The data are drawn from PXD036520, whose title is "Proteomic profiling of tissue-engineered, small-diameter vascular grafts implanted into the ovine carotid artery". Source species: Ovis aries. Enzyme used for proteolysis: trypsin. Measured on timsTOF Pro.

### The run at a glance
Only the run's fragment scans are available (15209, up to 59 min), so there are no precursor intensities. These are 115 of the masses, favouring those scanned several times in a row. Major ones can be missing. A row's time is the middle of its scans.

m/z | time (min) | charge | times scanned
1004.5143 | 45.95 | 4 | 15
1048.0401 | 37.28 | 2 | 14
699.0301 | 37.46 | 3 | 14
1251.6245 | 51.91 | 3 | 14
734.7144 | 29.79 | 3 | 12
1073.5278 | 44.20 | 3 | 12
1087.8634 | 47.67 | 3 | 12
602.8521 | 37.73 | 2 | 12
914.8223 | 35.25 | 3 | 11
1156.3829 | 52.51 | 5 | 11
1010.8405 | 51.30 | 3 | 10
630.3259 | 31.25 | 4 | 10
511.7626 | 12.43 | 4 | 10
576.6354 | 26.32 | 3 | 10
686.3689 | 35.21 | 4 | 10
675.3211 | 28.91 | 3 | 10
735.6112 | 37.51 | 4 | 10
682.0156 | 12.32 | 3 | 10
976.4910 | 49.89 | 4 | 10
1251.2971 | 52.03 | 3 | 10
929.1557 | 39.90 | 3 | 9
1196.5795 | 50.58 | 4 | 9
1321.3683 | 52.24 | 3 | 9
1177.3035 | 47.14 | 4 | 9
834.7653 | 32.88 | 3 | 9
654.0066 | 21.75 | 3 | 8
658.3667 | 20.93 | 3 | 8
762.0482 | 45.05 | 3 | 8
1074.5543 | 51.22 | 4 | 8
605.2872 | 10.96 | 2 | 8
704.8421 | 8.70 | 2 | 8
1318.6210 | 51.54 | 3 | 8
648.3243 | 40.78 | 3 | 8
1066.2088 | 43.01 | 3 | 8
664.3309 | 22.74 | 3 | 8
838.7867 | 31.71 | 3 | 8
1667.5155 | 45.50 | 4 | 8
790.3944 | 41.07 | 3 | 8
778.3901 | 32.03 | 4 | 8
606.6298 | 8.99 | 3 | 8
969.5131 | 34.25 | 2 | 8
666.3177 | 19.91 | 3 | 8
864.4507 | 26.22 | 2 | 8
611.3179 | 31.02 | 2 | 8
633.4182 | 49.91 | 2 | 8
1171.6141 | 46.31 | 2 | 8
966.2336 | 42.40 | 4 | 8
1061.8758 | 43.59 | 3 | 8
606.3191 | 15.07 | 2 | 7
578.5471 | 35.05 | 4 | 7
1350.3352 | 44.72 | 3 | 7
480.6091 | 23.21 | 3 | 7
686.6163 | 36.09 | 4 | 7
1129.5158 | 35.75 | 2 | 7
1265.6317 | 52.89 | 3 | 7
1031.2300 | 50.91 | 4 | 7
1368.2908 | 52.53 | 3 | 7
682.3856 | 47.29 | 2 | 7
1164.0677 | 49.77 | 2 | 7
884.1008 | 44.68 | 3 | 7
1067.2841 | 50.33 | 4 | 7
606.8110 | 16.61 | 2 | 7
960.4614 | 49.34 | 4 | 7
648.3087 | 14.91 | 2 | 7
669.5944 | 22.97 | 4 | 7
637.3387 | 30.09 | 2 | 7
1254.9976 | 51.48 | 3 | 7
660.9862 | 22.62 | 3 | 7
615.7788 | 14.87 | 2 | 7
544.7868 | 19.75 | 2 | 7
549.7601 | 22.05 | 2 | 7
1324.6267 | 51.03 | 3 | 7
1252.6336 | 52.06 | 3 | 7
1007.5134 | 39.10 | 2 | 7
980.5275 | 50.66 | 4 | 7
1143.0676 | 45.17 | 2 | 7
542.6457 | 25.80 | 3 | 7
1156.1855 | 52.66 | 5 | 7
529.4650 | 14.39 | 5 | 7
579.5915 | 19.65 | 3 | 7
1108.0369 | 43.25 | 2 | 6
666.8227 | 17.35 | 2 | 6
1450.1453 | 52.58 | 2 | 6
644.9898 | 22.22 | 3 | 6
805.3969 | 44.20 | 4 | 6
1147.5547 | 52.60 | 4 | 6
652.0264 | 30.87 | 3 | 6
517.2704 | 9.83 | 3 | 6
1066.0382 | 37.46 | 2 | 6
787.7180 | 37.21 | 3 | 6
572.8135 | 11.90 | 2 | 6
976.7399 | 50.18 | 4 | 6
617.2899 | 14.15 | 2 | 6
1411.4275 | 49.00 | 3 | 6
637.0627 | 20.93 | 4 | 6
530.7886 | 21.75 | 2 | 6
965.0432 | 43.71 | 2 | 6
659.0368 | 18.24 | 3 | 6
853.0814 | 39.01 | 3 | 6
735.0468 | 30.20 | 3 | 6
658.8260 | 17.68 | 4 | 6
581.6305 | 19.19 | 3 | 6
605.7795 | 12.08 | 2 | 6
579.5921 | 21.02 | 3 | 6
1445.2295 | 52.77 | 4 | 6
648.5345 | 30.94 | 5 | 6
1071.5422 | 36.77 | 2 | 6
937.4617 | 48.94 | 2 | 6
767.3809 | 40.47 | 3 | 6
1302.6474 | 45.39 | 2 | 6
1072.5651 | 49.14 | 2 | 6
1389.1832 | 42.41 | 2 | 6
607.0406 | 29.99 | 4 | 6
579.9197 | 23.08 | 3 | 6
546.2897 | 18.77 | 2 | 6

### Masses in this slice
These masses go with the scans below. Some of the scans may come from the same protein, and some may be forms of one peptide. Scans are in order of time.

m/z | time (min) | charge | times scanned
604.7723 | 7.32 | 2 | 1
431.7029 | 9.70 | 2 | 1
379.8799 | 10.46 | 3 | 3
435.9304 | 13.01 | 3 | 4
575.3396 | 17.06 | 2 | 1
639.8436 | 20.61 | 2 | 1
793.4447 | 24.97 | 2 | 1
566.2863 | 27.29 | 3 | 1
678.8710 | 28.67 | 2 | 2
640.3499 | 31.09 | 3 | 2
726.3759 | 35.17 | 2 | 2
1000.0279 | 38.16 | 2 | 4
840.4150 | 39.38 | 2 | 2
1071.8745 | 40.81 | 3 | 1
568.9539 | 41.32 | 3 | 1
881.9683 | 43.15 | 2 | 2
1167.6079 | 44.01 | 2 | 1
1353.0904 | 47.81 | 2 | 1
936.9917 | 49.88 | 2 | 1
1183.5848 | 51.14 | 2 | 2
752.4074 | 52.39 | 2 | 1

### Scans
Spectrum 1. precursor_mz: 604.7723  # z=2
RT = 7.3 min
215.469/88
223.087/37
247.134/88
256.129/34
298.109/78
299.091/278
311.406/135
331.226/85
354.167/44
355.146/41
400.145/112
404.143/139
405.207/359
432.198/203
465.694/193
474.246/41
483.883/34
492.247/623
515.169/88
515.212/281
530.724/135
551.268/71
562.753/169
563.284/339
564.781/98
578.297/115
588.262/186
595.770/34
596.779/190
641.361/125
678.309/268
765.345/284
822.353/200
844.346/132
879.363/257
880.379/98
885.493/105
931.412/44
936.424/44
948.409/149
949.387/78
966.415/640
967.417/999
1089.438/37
Fragment ions:
* 405.207 = y(3)
* 492.247 = y(4)
* 563.284 = y(5)
* 595.770 = precursor-H2O 2+
* 678.309 = y(6)
* 765.345 = y(7)
* 822.353 = y(8)
* 879.363 = y(9)
* 948.409 = y(10)-H2O
* 949.387 = y(10)-NH3
* 966.415 = y(10)
Rank 1: LESGGSDASTER (0.99)
Source protein: Protein phosphatase 1 regulatory subunit 12B (PPP1R12B, A0AC11EK05)

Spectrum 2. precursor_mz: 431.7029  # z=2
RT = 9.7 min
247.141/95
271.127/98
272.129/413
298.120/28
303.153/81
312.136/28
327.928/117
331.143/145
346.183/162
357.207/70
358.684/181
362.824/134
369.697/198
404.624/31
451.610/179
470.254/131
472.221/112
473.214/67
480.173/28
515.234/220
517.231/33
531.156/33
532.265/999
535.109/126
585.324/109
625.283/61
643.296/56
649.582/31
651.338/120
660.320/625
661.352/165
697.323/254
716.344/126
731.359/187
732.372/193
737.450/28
Fragment ions:
* 303.153 = a(3)
* 331.143 = b(3)
* 346.183 = y(3)
* 515.234 = y(4)-NH3
* 532.265 = y(4)
* 643.296 = y(5)-NH3
* 660.320 = y(5)
* 731.359 = y(6)
Rank 1: MAQWGNR (0.98)
Source protein: Glutathione S-transferase mu 3 (GSTM3, A0AC11B7L1)

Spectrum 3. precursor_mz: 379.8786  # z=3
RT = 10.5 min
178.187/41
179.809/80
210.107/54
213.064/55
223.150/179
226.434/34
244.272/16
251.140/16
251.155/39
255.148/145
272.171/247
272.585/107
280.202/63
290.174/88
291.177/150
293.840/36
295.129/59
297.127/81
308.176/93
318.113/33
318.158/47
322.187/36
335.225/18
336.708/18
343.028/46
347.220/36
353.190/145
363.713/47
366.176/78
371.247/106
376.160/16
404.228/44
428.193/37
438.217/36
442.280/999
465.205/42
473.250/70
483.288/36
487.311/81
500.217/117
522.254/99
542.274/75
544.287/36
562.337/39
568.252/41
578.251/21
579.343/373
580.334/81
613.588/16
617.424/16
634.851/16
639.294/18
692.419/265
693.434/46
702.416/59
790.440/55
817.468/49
Fragment ions:
* 255.148 = y(2)-NH3
* 272.171 = y(2)
* 290.174 = y(5) 2+
* 308.176 = int(HAV)
* 318.113 = int(MAD)
* 322.187 = int(LHA)
* 371.247 = y(3)
* 404.228 = y(7) 2+
* 428.193 = b(4)-H2O
* 442.280 = y(4)
* 473.250 = b(9)-H2O 2+
* 542.274 = b(5)-NH3
* 579.343 = y(5)
* 692.419 = y(6)
* 790.440 = y(7)-NH3
Rank 1: KMADLHAVPR (0.99)
Source protein: Dihydropyrimidinase like 3 (DPYSL3, A0AC11CEE6)

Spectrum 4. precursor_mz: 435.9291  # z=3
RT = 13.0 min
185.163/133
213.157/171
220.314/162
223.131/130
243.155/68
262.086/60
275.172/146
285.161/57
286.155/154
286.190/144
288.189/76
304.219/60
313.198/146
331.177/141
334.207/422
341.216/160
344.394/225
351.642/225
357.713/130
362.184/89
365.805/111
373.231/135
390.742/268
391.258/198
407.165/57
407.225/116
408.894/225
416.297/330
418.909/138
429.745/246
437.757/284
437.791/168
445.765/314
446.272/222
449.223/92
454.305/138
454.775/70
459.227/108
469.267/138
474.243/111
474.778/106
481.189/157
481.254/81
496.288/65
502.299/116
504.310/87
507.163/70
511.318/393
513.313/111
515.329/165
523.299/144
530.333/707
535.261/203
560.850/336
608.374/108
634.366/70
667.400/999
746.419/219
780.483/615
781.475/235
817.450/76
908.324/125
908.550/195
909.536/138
Fragment ions:
* 285.161 = b(3)
* 286.190 = y(2)-NH3
* 334.207 = y(5) 2+
* 341.216 = y(8) 3+
* 390.742 = y(6) 2+
* 416.297 = y(3)
* 454.305 = int(VLQL)
* 454.775 = y(7) 2+
* 511.318 = y(8) 2+
* 513.313 = y(4)-NH3
* 530.333 = y(4)
* 560.850 = y(9) 2+
* 667.400 = y(5)
* 780.483 = y(6)
* 908.550 = y(7)
Rank 1: GQVLQLHNLKR (0.99)
Source protein: Melanoma cell adhesion molecule (MCAM, A0AC11BSL7)

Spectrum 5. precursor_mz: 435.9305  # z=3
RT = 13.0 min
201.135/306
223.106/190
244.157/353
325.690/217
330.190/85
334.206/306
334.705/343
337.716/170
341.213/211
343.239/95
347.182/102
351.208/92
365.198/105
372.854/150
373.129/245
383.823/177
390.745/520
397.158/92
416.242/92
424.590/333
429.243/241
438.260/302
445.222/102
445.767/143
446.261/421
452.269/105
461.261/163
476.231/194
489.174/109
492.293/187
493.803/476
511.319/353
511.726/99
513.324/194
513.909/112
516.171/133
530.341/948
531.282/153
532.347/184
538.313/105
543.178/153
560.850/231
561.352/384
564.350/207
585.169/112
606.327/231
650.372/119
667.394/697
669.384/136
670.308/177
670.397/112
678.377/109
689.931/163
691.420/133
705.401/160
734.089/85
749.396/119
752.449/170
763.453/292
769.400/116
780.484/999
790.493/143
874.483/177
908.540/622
Same precursor as scan 4 and at about the same time. Recurring here: scan 4's y(5), y(5) 2+, y(6), y(6) 2+, y(7), y(8) 2+, y(8) 3+ and y(9) 2+.
Fragment ions:
* 325.690 = y(5)-NH3 2+
* 334.206 = y(5) 2+
* 341.213 = y(8) 3+
* 390.745 = y(6) 2+
* 446.261 = y(7)-NH3 2+
* 492.293 = int(LQLH)
* 511.319 = y(8) 2+
* 530.341 = y(4)
* 560.850 = y(9) 2+
* 650.372 = y(5)-NH3
* 667.394 = y(5)
* 763.453 = y(6)-NH3
* 780.484 = y(6)
* 908.540 = y(7)
Rank 1: GQVLQLHNLKR (0.99)
Source protein: Melanoma cell adhesion molecule (MCAM, A0AC11BSL7)

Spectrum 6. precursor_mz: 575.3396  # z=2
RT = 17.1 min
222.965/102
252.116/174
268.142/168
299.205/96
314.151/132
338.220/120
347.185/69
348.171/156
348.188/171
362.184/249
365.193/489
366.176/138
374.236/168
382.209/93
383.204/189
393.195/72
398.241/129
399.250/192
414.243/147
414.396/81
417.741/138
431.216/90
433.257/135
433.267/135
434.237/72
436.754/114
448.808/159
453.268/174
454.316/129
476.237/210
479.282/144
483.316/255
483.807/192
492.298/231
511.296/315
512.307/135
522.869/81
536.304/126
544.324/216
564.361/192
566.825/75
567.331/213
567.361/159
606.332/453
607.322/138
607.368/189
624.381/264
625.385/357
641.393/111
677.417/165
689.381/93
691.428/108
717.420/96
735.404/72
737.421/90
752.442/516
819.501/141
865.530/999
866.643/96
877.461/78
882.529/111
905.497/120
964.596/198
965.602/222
Relative to scan 4, the neutral mass is about 156.10 Da lighter. Moved by the same mass, divided by the ion's charge: that scan's y(4) to 374.236 (y(3) here), y(5) to 511.296 (y(4) here), y(6) to 624.381 (y(5) here), y(7) to 752.442 (y(6) here), y(8) 2+ to 433.267 (y(7) 2+ here).
Fragment ions:
* 365.193 = int(LHN)
* 374.236 = y(3)
* 398.241 = b(4)
* 433.267 = y(7) 2+
* 511.296 = y(4)
* 566.825 = precursor-NH3 2+
* 607.368 = y(5)-NH3
* 624.381 = y(5)
* 735.404 = y(6)-NH3
* 752.442 = y(6)
* 865.530 = y(7)
* 964.596 = y(8)
* 965.602 = y(8) M+1
Rank 1: GQVLQLHNLK (0.99)
Source protein: Melanoma cell adhesion molecule (MCAM, A0AC11BSL7)

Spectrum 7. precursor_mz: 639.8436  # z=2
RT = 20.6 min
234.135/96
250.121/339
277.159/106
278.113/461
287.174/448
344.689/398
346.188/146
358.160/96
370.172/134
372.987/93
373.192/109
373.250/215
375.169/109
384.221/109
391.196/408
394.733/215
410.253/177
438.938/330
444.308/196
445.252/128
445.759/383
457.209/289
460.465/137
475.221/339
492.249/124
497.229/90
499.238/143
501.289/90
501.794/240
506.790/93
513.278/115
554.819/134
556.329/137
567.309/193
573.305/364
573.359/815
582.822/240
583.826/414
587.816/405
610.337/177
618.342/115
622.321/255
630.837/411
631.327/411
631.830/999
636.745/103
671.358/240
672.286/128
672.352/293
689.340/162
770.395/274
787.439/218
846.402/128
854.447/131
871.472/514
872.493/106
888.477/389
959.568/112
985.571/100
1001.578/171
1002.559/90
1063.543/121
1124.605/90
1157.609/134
Fragment ions:
* 250.121 = a(2)
* 278.113 = b(2)
* 344.689 = y(5) 2+
* 358.160 = int(DEL)
* 391.196 = b(3)
* 444.308 = y(3)
* 475.221 = b(4)-NH3
* 492.249 = b(4)
* 501.289 = y(8) 2+
* 573.305 = b(5)-H2O
* 582.822 = y(9) 2+
* 630.837 = precursor-H2O 2+
* 631.327 = precursor-NH3 2+
* 787.439 = y(6)
* 888.477 = y(7)
* 1001.578 = y(8)
Rank 1: NYITVDELRR (0.99)
Source protein: Uncharacterized protein (JEQ12_018405, A0A6P7E9J3)

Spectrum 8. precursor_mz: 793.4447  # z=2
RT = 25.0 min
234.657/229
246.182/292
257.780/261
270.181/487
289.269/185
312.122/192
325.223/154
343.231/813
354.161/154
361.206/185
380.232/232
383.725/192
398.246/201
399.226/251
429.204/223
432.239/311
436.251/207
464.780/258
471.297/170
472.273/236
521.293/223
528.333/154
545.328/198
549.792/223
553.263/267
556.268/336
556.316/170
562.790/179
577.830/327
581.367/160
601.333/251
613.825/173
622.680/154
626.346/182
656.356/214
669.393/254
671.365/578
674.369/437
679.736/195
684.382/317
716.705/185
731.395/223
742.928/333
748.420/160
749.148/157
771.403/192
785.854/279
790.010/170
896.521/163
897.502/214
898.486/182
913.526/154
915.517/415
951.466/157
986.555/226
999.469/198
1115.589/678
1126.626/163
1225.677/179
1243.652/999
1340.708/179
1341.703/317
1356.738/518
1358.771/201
Fragment ions:
* 246.182 = y(2)
* 325.223 = b(3)-H2O
* 343.231 = b(3)
* 361.206 = y(3)
* 399.226 = int(LADV)
* 432.239 = y(4)
* 471.297 = b(4)
* 521.293 = b(9) 2+
* 545.328 = y(5)
* 549.792 = y(10)-NH3 2+
* 577.830 = b(10) 2+
* 613.825 = y(11)-NH3 2+
* 656.356 = y(6)-H2O
* 671.365 = b(6)
* 674.369 = y(6)
* 742.928 = y(13) 2+
* 897.502 = y(8)-H2O
* 898.486 = y(8)-NH3
* 915.517 = y(8)
* 986.555 = y(9)
* 1115.589 = y(10)
* 1225.677 = b(11)
* 1243.652 = y(11)
* 1340.708 = b(12)
* 1356.738 = y(12)
Rank 1: TKLQEAQLELADVK (0.99)
Source protein: Protein phosphatase 1 regulatory subunit 12B (PPP1R12B, A0AC11EK05)

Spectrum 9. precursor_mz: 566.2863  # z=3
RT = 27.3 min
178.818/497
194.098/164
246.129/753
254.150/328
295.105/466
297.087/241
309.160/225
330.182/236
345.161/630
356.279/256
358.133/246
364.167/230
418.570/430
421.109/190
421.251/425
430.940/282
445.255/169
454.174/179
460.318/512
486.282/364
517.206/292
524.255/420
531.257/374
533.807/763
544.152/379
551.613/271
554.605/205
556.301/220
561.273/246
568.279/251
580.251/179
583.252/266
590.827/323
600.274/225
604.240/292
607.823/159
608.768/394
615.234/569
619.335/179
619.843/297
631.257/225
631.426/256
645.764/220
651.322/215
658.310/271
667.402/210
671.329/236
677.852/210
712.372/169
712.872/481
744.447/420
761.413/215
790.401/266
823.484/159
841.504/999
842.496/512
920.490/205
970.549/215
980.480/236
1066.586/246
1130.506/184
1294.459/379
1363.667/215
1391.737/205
Fragment ions:
* 246.129 = a(2)
* 345.161 = b(3)
* 421.251 = y(7) 2+
* 460.318 = y(4)
* 517.206 = b(5)
* 533.807 = y(9) 2+
* 590.827 = y(10) 2+
* 619.335 = y(11) 2+
* 631.257 = b(6)
* 712.372 = y(13) 2+
* 744.447 = y(6)
* 823.484 = y(7)-H2O
* 841.504 = y(7)
* 1066.586 = y(9)
Rank 1: C(cam)LADGNPQPHFSIIK (0.99)
Source protein: Melanoma cell adhesion molecule (MCAM, A0AC11BSL7)

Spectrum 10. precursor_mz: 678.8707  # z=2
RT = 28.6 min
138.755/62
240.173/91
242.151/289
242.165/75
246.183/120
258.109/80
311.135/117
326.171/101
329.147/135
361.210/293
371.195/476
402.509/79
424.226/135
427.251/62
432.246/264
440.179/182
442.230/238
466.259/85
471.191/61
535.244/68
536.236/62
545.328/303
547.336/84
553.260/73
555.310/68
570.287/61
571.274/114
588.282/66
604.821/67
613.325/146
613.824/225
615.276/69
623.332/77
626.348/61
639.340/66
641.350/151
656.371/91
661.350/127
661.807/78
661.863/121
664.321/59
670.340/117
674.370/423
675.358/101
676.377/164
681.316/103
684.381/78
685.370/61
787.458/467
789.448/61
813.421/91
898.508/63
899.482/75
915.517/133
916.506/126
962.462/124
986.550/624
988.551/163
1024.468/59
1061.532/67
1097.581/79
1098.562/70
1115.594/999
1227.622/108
Compared with scan 8, the neutral mass is about 229.15 Da lighter. The peaks in common include that scan's y(2), y(3), y(4), y(5), y(6), y(8), y(9) and y(10). Moved by the same mass: scan 8's b(4) to 242.151 (b(2) here).
Fragment ions:
* 242.151 = b(2)
* 246.183 = y(2)
* 258.109 = int(QE)
* 311.135 = int(QEA-H2O)
* 329.147 = int(QEA)
* 361.210 = y(3)
* 371.195 = b(3)
* 424.226 = b(4)-H2O
* 432.246 = y(4)
* 442.230 = b(4)
* 545.328 = y(5)
* 553.260 = b(5)-NH3
* 570.287 = b(5)
* 613.325 = y(11)-H2O 2+
* 613.824 = y(11)-NH3 2+
* 656.371 = y(6)-H2O
* 674.370 = y(6)
* 787.458 = y(7)
* 915.517 = y(8)
* 986.550 = y(9)
* 1097.581 = y(10)-H2O
* 1098.562 = y(10)-NH3
* 1115.594 = y(10)
Rank 1: LQEAQLELADVK (0.99)
Source protein: Protein phosphatase 1 regulatory subunit 12B (PPP1R12B, A0AC11EK05)

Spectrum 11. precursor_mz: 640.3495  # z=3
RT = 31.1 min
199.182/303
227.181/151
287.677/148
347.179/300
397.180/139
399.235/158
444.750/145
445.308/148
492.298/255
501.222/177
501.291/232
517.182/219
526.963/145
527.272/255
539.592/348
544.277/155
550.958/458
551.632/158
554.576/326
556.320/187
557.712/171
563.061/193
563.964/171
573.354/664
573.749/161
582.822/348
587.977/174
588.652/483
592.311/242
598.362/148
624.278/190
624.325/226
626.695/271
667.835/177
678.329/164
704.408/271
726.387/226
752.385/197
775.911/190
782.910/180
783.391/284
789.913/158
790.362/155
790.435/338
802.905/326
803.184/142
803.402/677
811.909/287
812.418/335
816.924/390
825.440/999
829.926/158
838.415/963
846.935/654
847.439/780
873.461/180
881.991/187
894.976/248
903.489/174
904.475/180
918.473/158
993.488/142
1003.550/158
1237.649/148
Fragment ions:
* 399.235 = int(ELR)
* 444.750 = y(7) 2+
* 501.291 = y(8) 2+
* 556.320 = y(4)-NH3
* 573.354 = y(4)
* 582.822 = y(9) 2+
* 624.325 = b(6)-NH3
* 752.385 = y(12)-H2O 2+
* 789.913 = y(13) 2+
* 816.924 = y(14)-NH3 2+
* 825.440 = y(14) 2+
* 873.461 = y(15)-NH3 2+
* 881.991 = y(15) 2+
* 918.473 = b(8)
Rank 1: (carb)-ILAGDKNYITVDELRR (0.35)
Source protein: Uncharacterized protein (JEQ12_018405, A0A6P7E9J3), if the peptide is right

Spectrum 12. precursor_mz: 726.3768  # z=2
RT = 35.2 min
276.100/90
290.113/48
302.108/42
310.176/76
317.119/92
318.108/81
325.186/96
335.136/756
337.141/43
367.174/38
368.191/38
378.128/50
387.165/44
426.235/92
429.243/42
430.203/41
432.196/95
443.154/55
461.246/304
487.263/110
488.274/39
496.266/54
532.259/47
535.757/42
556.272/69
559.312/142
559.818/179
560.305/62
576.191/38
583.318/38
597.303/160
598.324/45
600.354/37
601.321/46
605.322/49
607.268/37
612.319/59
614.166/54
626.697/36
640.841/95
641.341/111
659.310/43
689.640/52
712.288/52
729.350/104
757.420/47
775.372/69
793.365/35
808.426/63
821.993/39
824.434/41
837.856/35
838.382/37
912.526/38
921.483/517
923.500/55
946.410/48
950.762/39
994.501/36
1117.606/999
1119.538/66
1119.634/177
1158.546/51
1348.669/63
Fragment ions:
* 310.176 = y(2)
* 317.119 = b(3)-H2O
* 318.108 = b(3)-NH3
* 325.186 = int(VPQ)
* 335.136 = b(3)
* 426.235 = int(PQVT)
* 432.196 = b(4)
* 461.246 = y(7) 2+
* 559.312 = y(9) 2+
* 559.818 = y(9) 2+ M+1
* 597.303 = y(4)
* 612.319 = int(PQVTW)
* 640.841 = y(10) 2+
* 641.341 = y(10) 2+ M+1
* 824.434 = y(6)
* 921.483 = y(7)
* 1117.606 = y(9)
Rank 1: NGYPVPQVTWYK (0.90)
Source protein: Melanoma cell adhesion molecule (MCAM, A0AC11BSL7)

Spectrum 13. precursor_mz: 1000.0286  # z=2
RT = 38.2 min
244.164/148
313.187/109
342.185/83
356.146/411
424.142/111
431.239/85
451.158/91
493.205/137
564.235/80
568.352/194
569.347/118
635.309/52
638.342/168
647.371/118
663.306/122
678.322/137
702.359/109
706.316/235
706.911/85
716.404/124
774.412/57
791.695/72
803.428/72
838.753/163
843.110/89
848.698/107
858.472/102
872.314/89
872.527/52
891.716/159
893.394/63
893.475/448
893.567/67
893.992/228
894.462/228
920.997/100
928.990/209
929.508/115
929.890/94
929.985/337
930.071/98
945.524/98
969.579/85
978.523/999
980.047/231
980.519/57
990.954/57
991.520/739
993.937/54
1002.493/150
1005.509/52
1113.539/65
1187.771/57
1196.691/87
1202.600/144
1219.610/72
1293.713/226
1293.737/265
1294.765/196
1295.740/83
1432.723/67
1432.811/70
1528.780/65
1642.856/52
Fragment ions:
* 244.164 = y(2)
* 356.146 = int(PEE)
* 493.205 = int(PEEH)
* 568.352 = y(5)
* 647.371 = y(12) 2+
* 678.322 = a(6)
* 706.316 = b(6)
* 706.911 = y(13)-H2O 2+
* 893.475 = y(16) 2+
* 928.990 = y(17) 2+
* 991.520 = precursor-NH3 2+
* 1196.691 = y(11)
* 1293.737 = y(12)
* 1528.780 = b(14)
Rank 1: (carb)-VAPEEHPTLLTEAPLNPK (0.40)
Source protein: a variant or close relative of Actin, cytoplasmic 1 (ACTB, P60713), if the peptide is right

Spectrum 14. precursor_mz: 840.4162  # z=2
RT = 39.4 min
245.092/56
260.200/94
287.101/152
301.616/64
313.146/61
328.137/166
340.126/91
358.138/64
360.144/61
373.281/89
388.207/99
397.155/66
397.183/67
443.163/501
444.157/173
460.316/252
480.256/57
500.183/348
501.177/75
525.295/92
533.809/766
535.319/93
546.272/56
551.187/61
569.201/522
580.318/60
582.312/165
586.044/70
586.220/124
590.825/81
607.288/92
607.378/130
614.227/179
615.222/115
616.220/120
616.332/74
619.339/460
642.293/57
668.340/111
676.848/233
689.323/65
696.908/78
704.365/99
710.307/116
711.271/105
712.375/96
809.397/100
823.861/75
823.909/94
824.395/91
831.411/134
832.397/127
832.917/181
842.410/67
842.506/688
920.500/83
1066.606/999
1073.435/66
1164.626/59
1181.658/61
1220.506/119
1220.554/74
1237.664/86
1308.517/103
Relative to scan 9, this peptide measures about 17.02 Da lighter. Recurring here: that scan's y(4), y(9), y(9) 2+, y(10) 2+, y(11) 2+ and y(13) 2+. Moved by the same mass: that scan's b(3) to 328.137, b(5) to 500.183, b(6) to 614.227.
Fragment ions:
* 260.200 = y(2)
* 287.101 = int(DGN)
* 328.137 = b(3)
* 358.138 = int(ADGN)
* 373.281 = y(3)
* 397.183 = int(GNPQ)
* 443.163 = b(4)
* 460.316 = y(4)
* 500.183 = b(5)
* 525.295 = y(9)-NH3 2+
* 533.809 = y(9) 2+
* 582.312 = y(10)-NH3 2+
* 590.825 = y(10) 2+
* 607.378 = y(5)
* 614.227 = b(6)
* 619.339 = y(11) 2+
* 668.340 = y(12)-NH3 2+
* 676.848 = y(12) 2+
* 711.271 = b(7)
* 712.375 = y(13) 2+
* 831.411 = precursor-H2O 2+
* 1066.606 = y(9)
* 1073.435 = b(10)
* 1220.506 = b(11)
* 1237.664 = y(11)
Rank 1: C(pyrocam)LADGNPQPHFSIIK (0.75)
Source protein: Melanoma cell adhesion molecule (MCAM, A0AC11BSL7), if the peptide is right

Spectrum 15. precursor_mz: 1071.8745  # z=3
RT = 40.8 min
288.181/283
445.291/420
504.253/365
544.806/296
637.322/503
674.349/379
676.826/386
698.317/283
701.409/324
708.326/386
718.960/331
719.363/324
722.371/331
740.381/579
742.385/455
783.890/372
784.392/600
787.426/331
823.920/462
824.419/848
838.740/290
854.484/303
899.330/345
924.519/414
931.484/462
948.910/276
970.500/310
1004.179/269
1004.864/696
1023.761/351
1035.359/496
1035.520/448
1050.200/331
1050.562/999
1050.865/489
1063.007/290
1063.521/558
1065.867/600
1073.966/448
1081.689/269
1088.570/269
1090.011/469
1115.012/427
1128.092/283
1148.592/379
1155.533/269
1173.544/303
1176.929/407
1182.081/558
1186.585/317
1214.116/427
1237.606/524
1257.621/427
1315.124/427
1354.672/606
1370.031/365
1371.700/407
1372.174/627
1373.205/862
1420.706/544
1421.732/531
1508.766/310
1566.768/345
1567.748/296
Fragment ions:
* 637.322 = y(11) 2+
* 740.381 = y(6)
* 783.890 = b(16) 2+
* 784.392 = b(16) 2+ M+1
* 787.426 = b(8)
* 823.920 = y(14) 2+
* 824.419 = y(14) 2+ M+1
* 924.519 = y(8)
* 970.500 = b(19) 2+
* 1004.179 = y(28) 3+
* 1050.200 = precursor-CH4SO 3+
* 1063.521 = b(21) 2+
* 1065.867 = precursor-NH3 3+
* 1420.706 = y(26) 2+
* 1566.768 = b(16)
Rank 1: TTGIVLDSGDGVTHNVPIYEGYALPHAIM(ox)R with an M+1 precursor (0.20); else TTGIVLDSGDGVTHN(deam)VPIYEGYALPHAIM(ox)R (0.10)
The 1 Da shift has two readings: isotope or deamidation.
Source protein: a variant or close relative of Actin, cytoplasmic 1 (ACTB, P60713), if the peptide is right

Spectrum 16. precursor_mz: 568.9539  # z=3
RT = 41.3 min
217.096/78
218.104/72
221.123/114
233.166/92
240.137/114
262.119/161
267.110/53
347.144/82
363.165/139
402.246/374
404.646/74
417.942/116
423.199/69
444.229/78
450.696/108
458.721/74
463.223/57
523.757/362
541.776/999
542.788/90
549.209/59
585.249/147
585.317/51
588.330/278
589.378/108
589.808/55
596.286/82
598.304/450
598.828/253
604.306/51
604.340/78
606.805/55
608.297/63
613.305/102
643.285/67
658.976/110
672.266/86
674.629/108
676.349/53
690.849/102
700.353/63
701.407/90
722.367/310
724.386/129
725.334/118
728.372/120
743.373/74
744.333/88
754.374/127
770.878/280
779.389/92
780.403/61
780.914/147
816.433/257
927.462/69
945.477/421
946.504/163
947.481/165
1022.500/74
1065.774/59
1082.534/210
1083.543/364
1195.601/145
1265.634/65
Fragment ions:
* 262.119 = b(2)
* 267.110 = int(HE)
* 363.165 = b(3)
* 402.246 = y(3)
* 541.776 = y(8) 2+
* 588.330 = y(4)
* 589.808 = y(9)-NH3 2+
* 598.304 = y(9) 2+
* 701.407 = y(5)
* 722.367 = y(11) 2+
* 770.878 = y(12)-NH3 2+
* 779.389 = y(12) 2+
* 816.433 = y(6)
* 927.462 = y(7)-H2O
* 945.477 = y(7)
* 1082.534 = y(8)
* 1195.601 = y(9)
Rank 1: FNTFIHEDLWNIR (0.99)
Source protein: Ribonuclease A family member 4 (RNASE4, A0AC11E426)

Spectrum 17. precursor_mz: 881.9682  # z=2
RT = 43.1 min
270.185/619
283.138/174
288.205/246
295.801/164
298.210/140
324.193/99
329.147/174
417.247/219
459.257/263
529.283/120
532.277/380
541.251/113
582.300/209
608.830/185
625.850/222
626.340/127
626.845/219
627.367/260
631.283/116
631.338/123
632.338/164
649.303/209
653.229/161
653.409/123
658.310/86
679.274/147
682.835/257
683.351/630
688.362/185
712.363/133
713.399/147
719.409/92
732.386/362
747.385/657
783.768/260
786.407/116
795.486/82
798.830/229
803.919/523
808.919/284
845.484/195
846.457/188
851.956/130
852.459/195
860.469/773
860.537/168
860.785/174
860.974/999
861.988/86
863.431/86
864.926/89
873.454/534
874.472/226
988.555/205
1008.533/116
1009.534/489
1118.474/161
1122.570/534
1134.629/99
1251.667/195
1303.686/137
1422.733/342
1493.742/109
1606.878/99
Fragment ions:
* 270.185 = b(2)
* 288.205 = y(2)
* 417.247 = y(3)
* 532.277 = y(4)
* 625.850 = y(10) 2+
* 631.338 = y(5)
* 683.351 = y(11) 2+
* 732.386 = y(6)
* 747.385 = y(13) 2+
* 786.407 = b(14)-NH3 2+
* 803.919 = y(14) 2+
* 845.484 = y(7)
* 873.454 = precursor-NH3 2+
* 1008.533 = y(8)
* 1122.570 = y(9)
* 1422.733 = y(12)
* 1493.742 = y(13)
Rank 1: (carb)-ILAGDKNYITVDELR (0.85)
Source protein: Uncharacterized protein (JEQ12_018405, A0A6P7E9J3)

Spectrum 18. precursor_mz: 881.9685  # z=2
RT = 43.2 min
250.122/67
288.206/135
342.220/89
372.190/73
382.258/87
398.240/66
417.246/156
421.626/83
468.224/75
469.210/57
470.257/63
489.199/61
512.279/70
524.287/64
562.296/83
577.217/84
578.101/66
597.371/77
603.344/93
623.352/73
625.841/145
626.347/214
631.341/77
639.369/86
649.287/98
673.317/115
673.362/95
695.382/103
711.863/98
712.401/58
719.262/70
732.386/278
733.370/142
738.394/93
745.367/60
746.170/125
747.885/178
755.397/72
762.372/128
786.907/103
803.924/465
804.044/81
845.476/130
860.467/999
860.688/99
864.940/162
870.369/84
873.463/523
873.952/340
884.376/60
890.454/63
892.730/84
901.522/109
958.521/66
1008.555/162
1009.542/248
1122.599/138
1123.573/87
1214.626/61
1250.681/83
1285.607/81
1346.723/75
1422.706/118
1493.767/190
Same precursor as scan 17 and at about the same time. Recurring here: that scan's y(5), y(6), y(7), y(8), y(10) 2+, y(12), y(13) and y(14) 2+.
Fragment ions:
* 288.206 = y(2)
* 372.190 = int(AGDK)
* 398.240 = b(4)
* 417.246 = y(3)
* 623.352 = b(6)-H2O
* 625.841 = y(10) 2+
* 626.347 = y(10) 2+ M+1
* 631.341 = y(5)
* 711.863 = y(12) 2+
* 732.386 = y(6)
* 755.397 = b(7)
* 803.924 = y(14) 2+
* 845.476 = y(7)
* 873.463 = precursor-NH3 2+
* 1008.555 = y(8)
* 1122.599 = y(9)
* 1214.626 = b(11)-NH3
* 1250.681 = y(10)
* 1422.706 = y(12)
* 1493.767 = y(13)
Rank 1: (carb)-ILAGDKNYITVDELR (0.90)
Source protein: Uncharacterized protein (JEQ12_018405, A0A6P7E9J3)

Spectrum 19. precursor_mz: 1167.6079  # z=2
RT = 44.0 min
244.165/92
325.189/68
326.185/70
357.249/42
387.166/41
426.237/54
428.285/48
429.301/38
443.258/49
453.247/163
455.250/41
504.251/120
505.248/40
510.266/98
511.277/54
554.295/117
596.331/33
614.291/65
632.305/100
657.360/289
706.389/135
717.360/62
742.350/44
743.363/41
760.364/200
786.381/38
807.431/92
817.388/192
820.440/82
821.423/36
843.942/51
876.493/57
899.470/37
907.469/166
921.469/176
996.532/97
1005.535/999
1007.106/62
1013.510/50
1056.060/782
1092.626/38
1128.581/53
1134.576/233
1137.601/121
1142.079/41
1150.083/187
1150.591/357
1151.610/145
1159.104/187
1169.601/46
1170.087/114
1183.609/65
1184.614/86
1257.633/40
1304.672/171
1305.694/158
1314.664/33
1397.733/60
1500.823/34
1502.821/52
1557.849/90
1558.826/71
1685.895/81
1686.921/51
Fragment ions:
* 244.165 = y(2)
* 742.350 = y(6)-H2O
* 760.364 = y(6)
* 1134.576 = b(9)-NH3
* 1151.610 = b(9)
Rank 1: DILQERIPWVPPEC(cam)IENPK with an M+1 precursor (0.40); else AALSSSELLELGDSLM(ox)RLGAER (0.15)
The evidence is split between these peptides.
Source protein: Tyrosine-protein kinase (JEQ12_009157, A0A836AAJ5), if the peptide is right

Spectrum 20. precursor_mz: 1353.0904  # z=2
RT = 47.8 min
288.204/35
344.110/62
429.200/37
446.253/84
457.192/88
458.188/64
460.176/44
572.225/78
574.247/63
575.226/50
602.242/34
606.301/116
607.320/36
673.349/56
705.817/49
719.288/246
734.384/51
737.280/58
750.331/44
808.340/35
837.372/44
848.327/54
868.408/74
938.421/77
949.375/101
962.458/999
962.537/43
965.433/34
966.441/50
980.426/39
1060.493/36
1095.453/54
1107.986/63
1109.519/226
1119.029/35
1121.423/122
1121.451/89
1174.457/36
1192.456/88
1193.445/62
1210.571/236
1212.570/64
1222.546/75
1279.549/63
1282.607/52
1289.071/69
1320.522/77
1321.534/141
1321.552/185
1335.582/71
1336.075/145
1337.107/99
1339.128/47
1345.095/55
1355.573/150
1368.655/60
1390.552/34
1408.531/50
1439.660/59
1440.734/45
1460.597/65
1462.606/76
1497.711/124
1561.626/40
Fragment ions: none made
Rank 1: not identified

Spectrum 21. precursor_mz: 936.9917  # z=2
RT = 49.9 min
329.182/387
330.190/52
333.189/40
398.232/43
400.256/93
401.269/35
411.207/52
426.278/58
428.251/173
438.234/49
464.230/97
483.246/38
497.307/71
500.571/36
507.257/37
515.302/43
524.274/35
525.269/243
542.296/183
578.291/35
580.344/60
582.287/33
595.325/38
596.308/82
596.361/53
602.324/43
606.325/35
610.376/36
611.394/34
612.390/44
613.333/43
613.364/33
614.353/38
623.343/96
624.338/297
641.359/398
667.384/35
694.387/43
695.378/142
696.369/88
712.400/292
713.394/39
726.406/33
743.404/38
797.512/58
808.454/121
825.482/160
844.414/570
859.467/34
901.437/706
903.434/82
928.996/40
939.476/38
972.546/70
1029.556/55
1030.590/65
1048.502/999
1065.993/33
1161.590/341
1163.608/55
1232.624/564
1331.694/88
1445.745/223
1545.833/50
Fragment ions:
* 329.182 = b(3)
* 333.189 = y(3)
* 400.256 = a(4)
* 428.251 = b(4)
* 464.230 = y(4)
* 525.269 = b(5)-NH3
* 542.296 = b(5)
* 613.364 = a(6)
* 624.338 = b(6)-NH3
* 641.359 = b(6)
* 694.387 = b(7)-H2O
* 695.378 = b(7)-NH3
* 712.400 = b(7)
* 808.454 = b(8)-NH3
* 825.482 = b(8)
* 844.414 = y(7)
* 901.437 = y(8)
* 972.546 = b(9)
* 1048.502 = y(9)
* 1161.590 = y(10)
* 1232.624 = y(11)
* 1331.694 = y(12)
* 1445.745 = y(13)
Rank 1: SQLVNVAIFGPPWMASR (0.99)
Source protein: Melanoma cell adhesion molecule (MCAM, A0AC11BSL7)

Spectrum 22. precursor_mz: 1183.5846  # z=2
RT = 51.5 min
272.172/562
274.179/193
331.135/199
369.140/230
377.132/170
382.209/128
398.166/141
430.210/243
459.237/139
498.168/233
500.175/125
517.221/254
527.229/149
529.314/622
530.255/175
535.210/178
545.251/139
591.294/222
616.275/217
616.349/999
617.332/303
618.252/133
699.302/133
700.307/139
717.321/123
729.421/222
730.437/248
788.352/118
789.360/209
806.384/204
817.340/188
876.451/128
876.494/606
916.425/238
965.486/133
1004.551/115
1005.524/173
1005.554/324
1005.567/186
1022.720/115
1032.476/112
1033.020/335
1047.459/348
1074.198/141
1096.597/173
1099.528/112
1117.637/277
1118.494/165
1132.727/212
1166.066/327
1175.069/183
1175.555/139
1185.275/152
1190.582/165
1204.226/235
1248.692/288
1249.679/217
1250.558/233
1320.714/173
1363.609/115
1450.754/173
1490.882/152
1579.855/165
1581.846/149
Fragment ions:
* 272.172 = y(2)
* 430.210 = b(4)
* 527.229 = b(5)-H2O
* 529.314 = y(5)
* 616.275 = b(6)
* 616.349 = y(6)
* 699.302 = b(7)-H2O
* 700.307 = b(7)-NH3
* 717.321 = b(7)
* 729.421 = y(7)
* 788.352 = b(8)
* 876.494 = y(8)
* 916.425 = b(9)
* 1004.551 = y(9)
* 1033.020 = y(19) 2+
* 1047.459 = b(10)
* 1117.637 = y(10)
* 1118.494 = b(11)
* 1175.069 = precursor-NH3 2+
* 1248.692 = y(11)
* 1450.754 = y(13)
Rank 1: VAMQDATAQMAMLQFISSGLPR (0.99)
Source protein: Aconitate hydratase, mitochondrial (JEQ12_015178, A0A6P7E0I5)

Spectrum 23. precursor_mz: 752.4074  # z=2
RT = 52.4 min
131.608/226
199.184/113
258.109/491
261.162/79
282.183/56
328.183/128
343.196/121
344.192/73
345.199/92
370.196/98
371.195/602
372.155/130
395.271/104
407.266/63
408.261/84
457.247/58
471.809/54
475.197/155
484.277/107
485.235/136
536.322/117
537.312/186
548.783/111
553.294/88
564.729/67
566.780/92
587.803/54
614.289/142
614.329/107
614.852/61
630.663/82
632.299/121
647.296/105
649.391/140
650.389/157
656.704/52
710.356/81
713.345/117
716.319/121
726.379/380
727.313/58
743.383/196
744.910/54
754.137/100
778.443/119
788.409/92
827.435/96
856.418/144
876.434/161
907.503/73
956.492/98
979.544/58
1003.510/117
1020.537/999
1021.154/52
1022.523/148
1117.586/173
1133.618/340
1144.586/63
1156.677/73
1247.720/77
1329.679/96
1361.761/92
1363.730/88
Fragment ions:
* 258.109 = b(2)
* 343.196 = a(3)
* 371.195 = b(3)
* 372.155 = int(NQE)
* 407.266 = y(3)
* 484.277 = b(4)
* 485.235 = int(LNQE)
* 614.852 = y(10)-H2O 2+
* 649.391 = y(5)
* 726.379 = b(6)
* 778.443 = y(6)
* 1003.510 = y(8)-NH3
* 1020.537 = y(8)
* 1133.618 = y(9)
Rank 1: (carb)-VDLLNQEIEFLK (0.90)
Source protein: Keratin, type II cytoskeletal 2 epidermal (KRT2, P35908, Homo sapiens) (or a close relative), a common contaminant

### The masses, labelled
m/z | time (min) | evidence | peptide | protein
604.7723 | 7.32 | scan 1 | LESGGSDASTER | PPP1R12B
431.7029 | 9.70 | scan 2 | MAQWGNR | GSTM3
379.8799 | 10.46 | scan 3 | KMADLHAVPR | DPYSL3
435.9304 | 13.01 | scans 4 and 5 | GQVLQLHNLKR | MCAM
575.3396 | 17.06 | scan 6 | GQVLQLHNLK | MCAM
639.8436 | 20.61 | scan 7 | NYITVDELRR | Uncharacterized protein (A0A6P7E9J3)
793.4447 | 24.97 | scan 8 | TKLQEAQLELADVK | PPP1R12B
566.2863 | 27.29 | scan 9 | C(cam)LADGNPQPHFSIIK | MCAM
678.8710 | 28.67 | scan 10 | LQEAQLELADVK | PPP1R12B
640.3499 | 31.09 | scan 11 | (carb)-ILAGDKNYITVDELRR (only a guess) | Uncharacterized protein (A0A6P7E9J3), if the peptide is right
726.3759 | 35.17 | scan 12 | NGYPVPQVTWYK | MCAM
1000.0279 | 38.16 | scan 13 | (carb)-VAPEEHPTLLTEAPLNPK (only a guess) | a variant or close relative of ACTB, if the peptide is right
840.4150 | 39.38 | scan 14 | C(pyrocam)LADGNPQPHFSIIK (uncertain) | MCAM, if the peptide is right
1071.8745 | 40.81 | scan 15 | TTGIVLDSGDGVTHNVPIYEGYALPHAIM(ox)R with an M+1 precursor (only a guess) | a variant or close relative of ACTB, if the peptide is right
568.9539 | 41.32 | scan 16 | FNTFIHEDLWNIR | RNASE4
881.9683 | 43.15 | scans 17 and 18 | (carb)-ILAGDKNYITVDELR | Uncharacterized protein (A0A6P7E9J3)
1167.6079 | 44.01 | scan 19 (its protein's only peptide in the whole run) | DILQERIPWVPPEC(cam)IENPK with an M+1 precursor (only a guess) | Tyrosine-protein kinase (A0A836AAJ5), if the peptide is right (rests on one peptide)
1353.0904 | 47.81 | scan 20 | unassigned | -
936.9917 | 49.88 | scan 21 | SQLVNVAIFGPPWMASR | MCAM
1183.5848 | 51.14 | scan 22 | VAMQDATAQMAMLQFISSGLPR | Aconitate hydratase, mitochondrial (A0A6P7E0I5)
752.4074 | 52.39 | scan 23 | (carb)-VDLLNQEIEFLK | KRT2 of Homo sapiens (or a close relative), a contaminant

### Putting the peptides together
- Scans 1, 8 and 10: 3 peptides of Protein phosphatase 1 regulatory subunit 12B (PPP1R12B, A0AC11EK05). These scans cover residues 844-855 and 900-913 of its 983 residues.
- Scans 4, 5, 6, 9, 12 and 21: 5 peptides of Melanoma cell adhesion molecule (MCAM, A0AC11BSL7). These scans cover residues 164-175, 271-285, 388-398 and 419-435 of its 640 residues. Scan 14 may belong here too.
- Scans 7, 17 and 18: 2 peptides of Uncharacterized protein (JEQ12_018405, A0A6P7E9J3). These scans cover residues 857-872 of its 914 residues. Scan 11 may belong here too.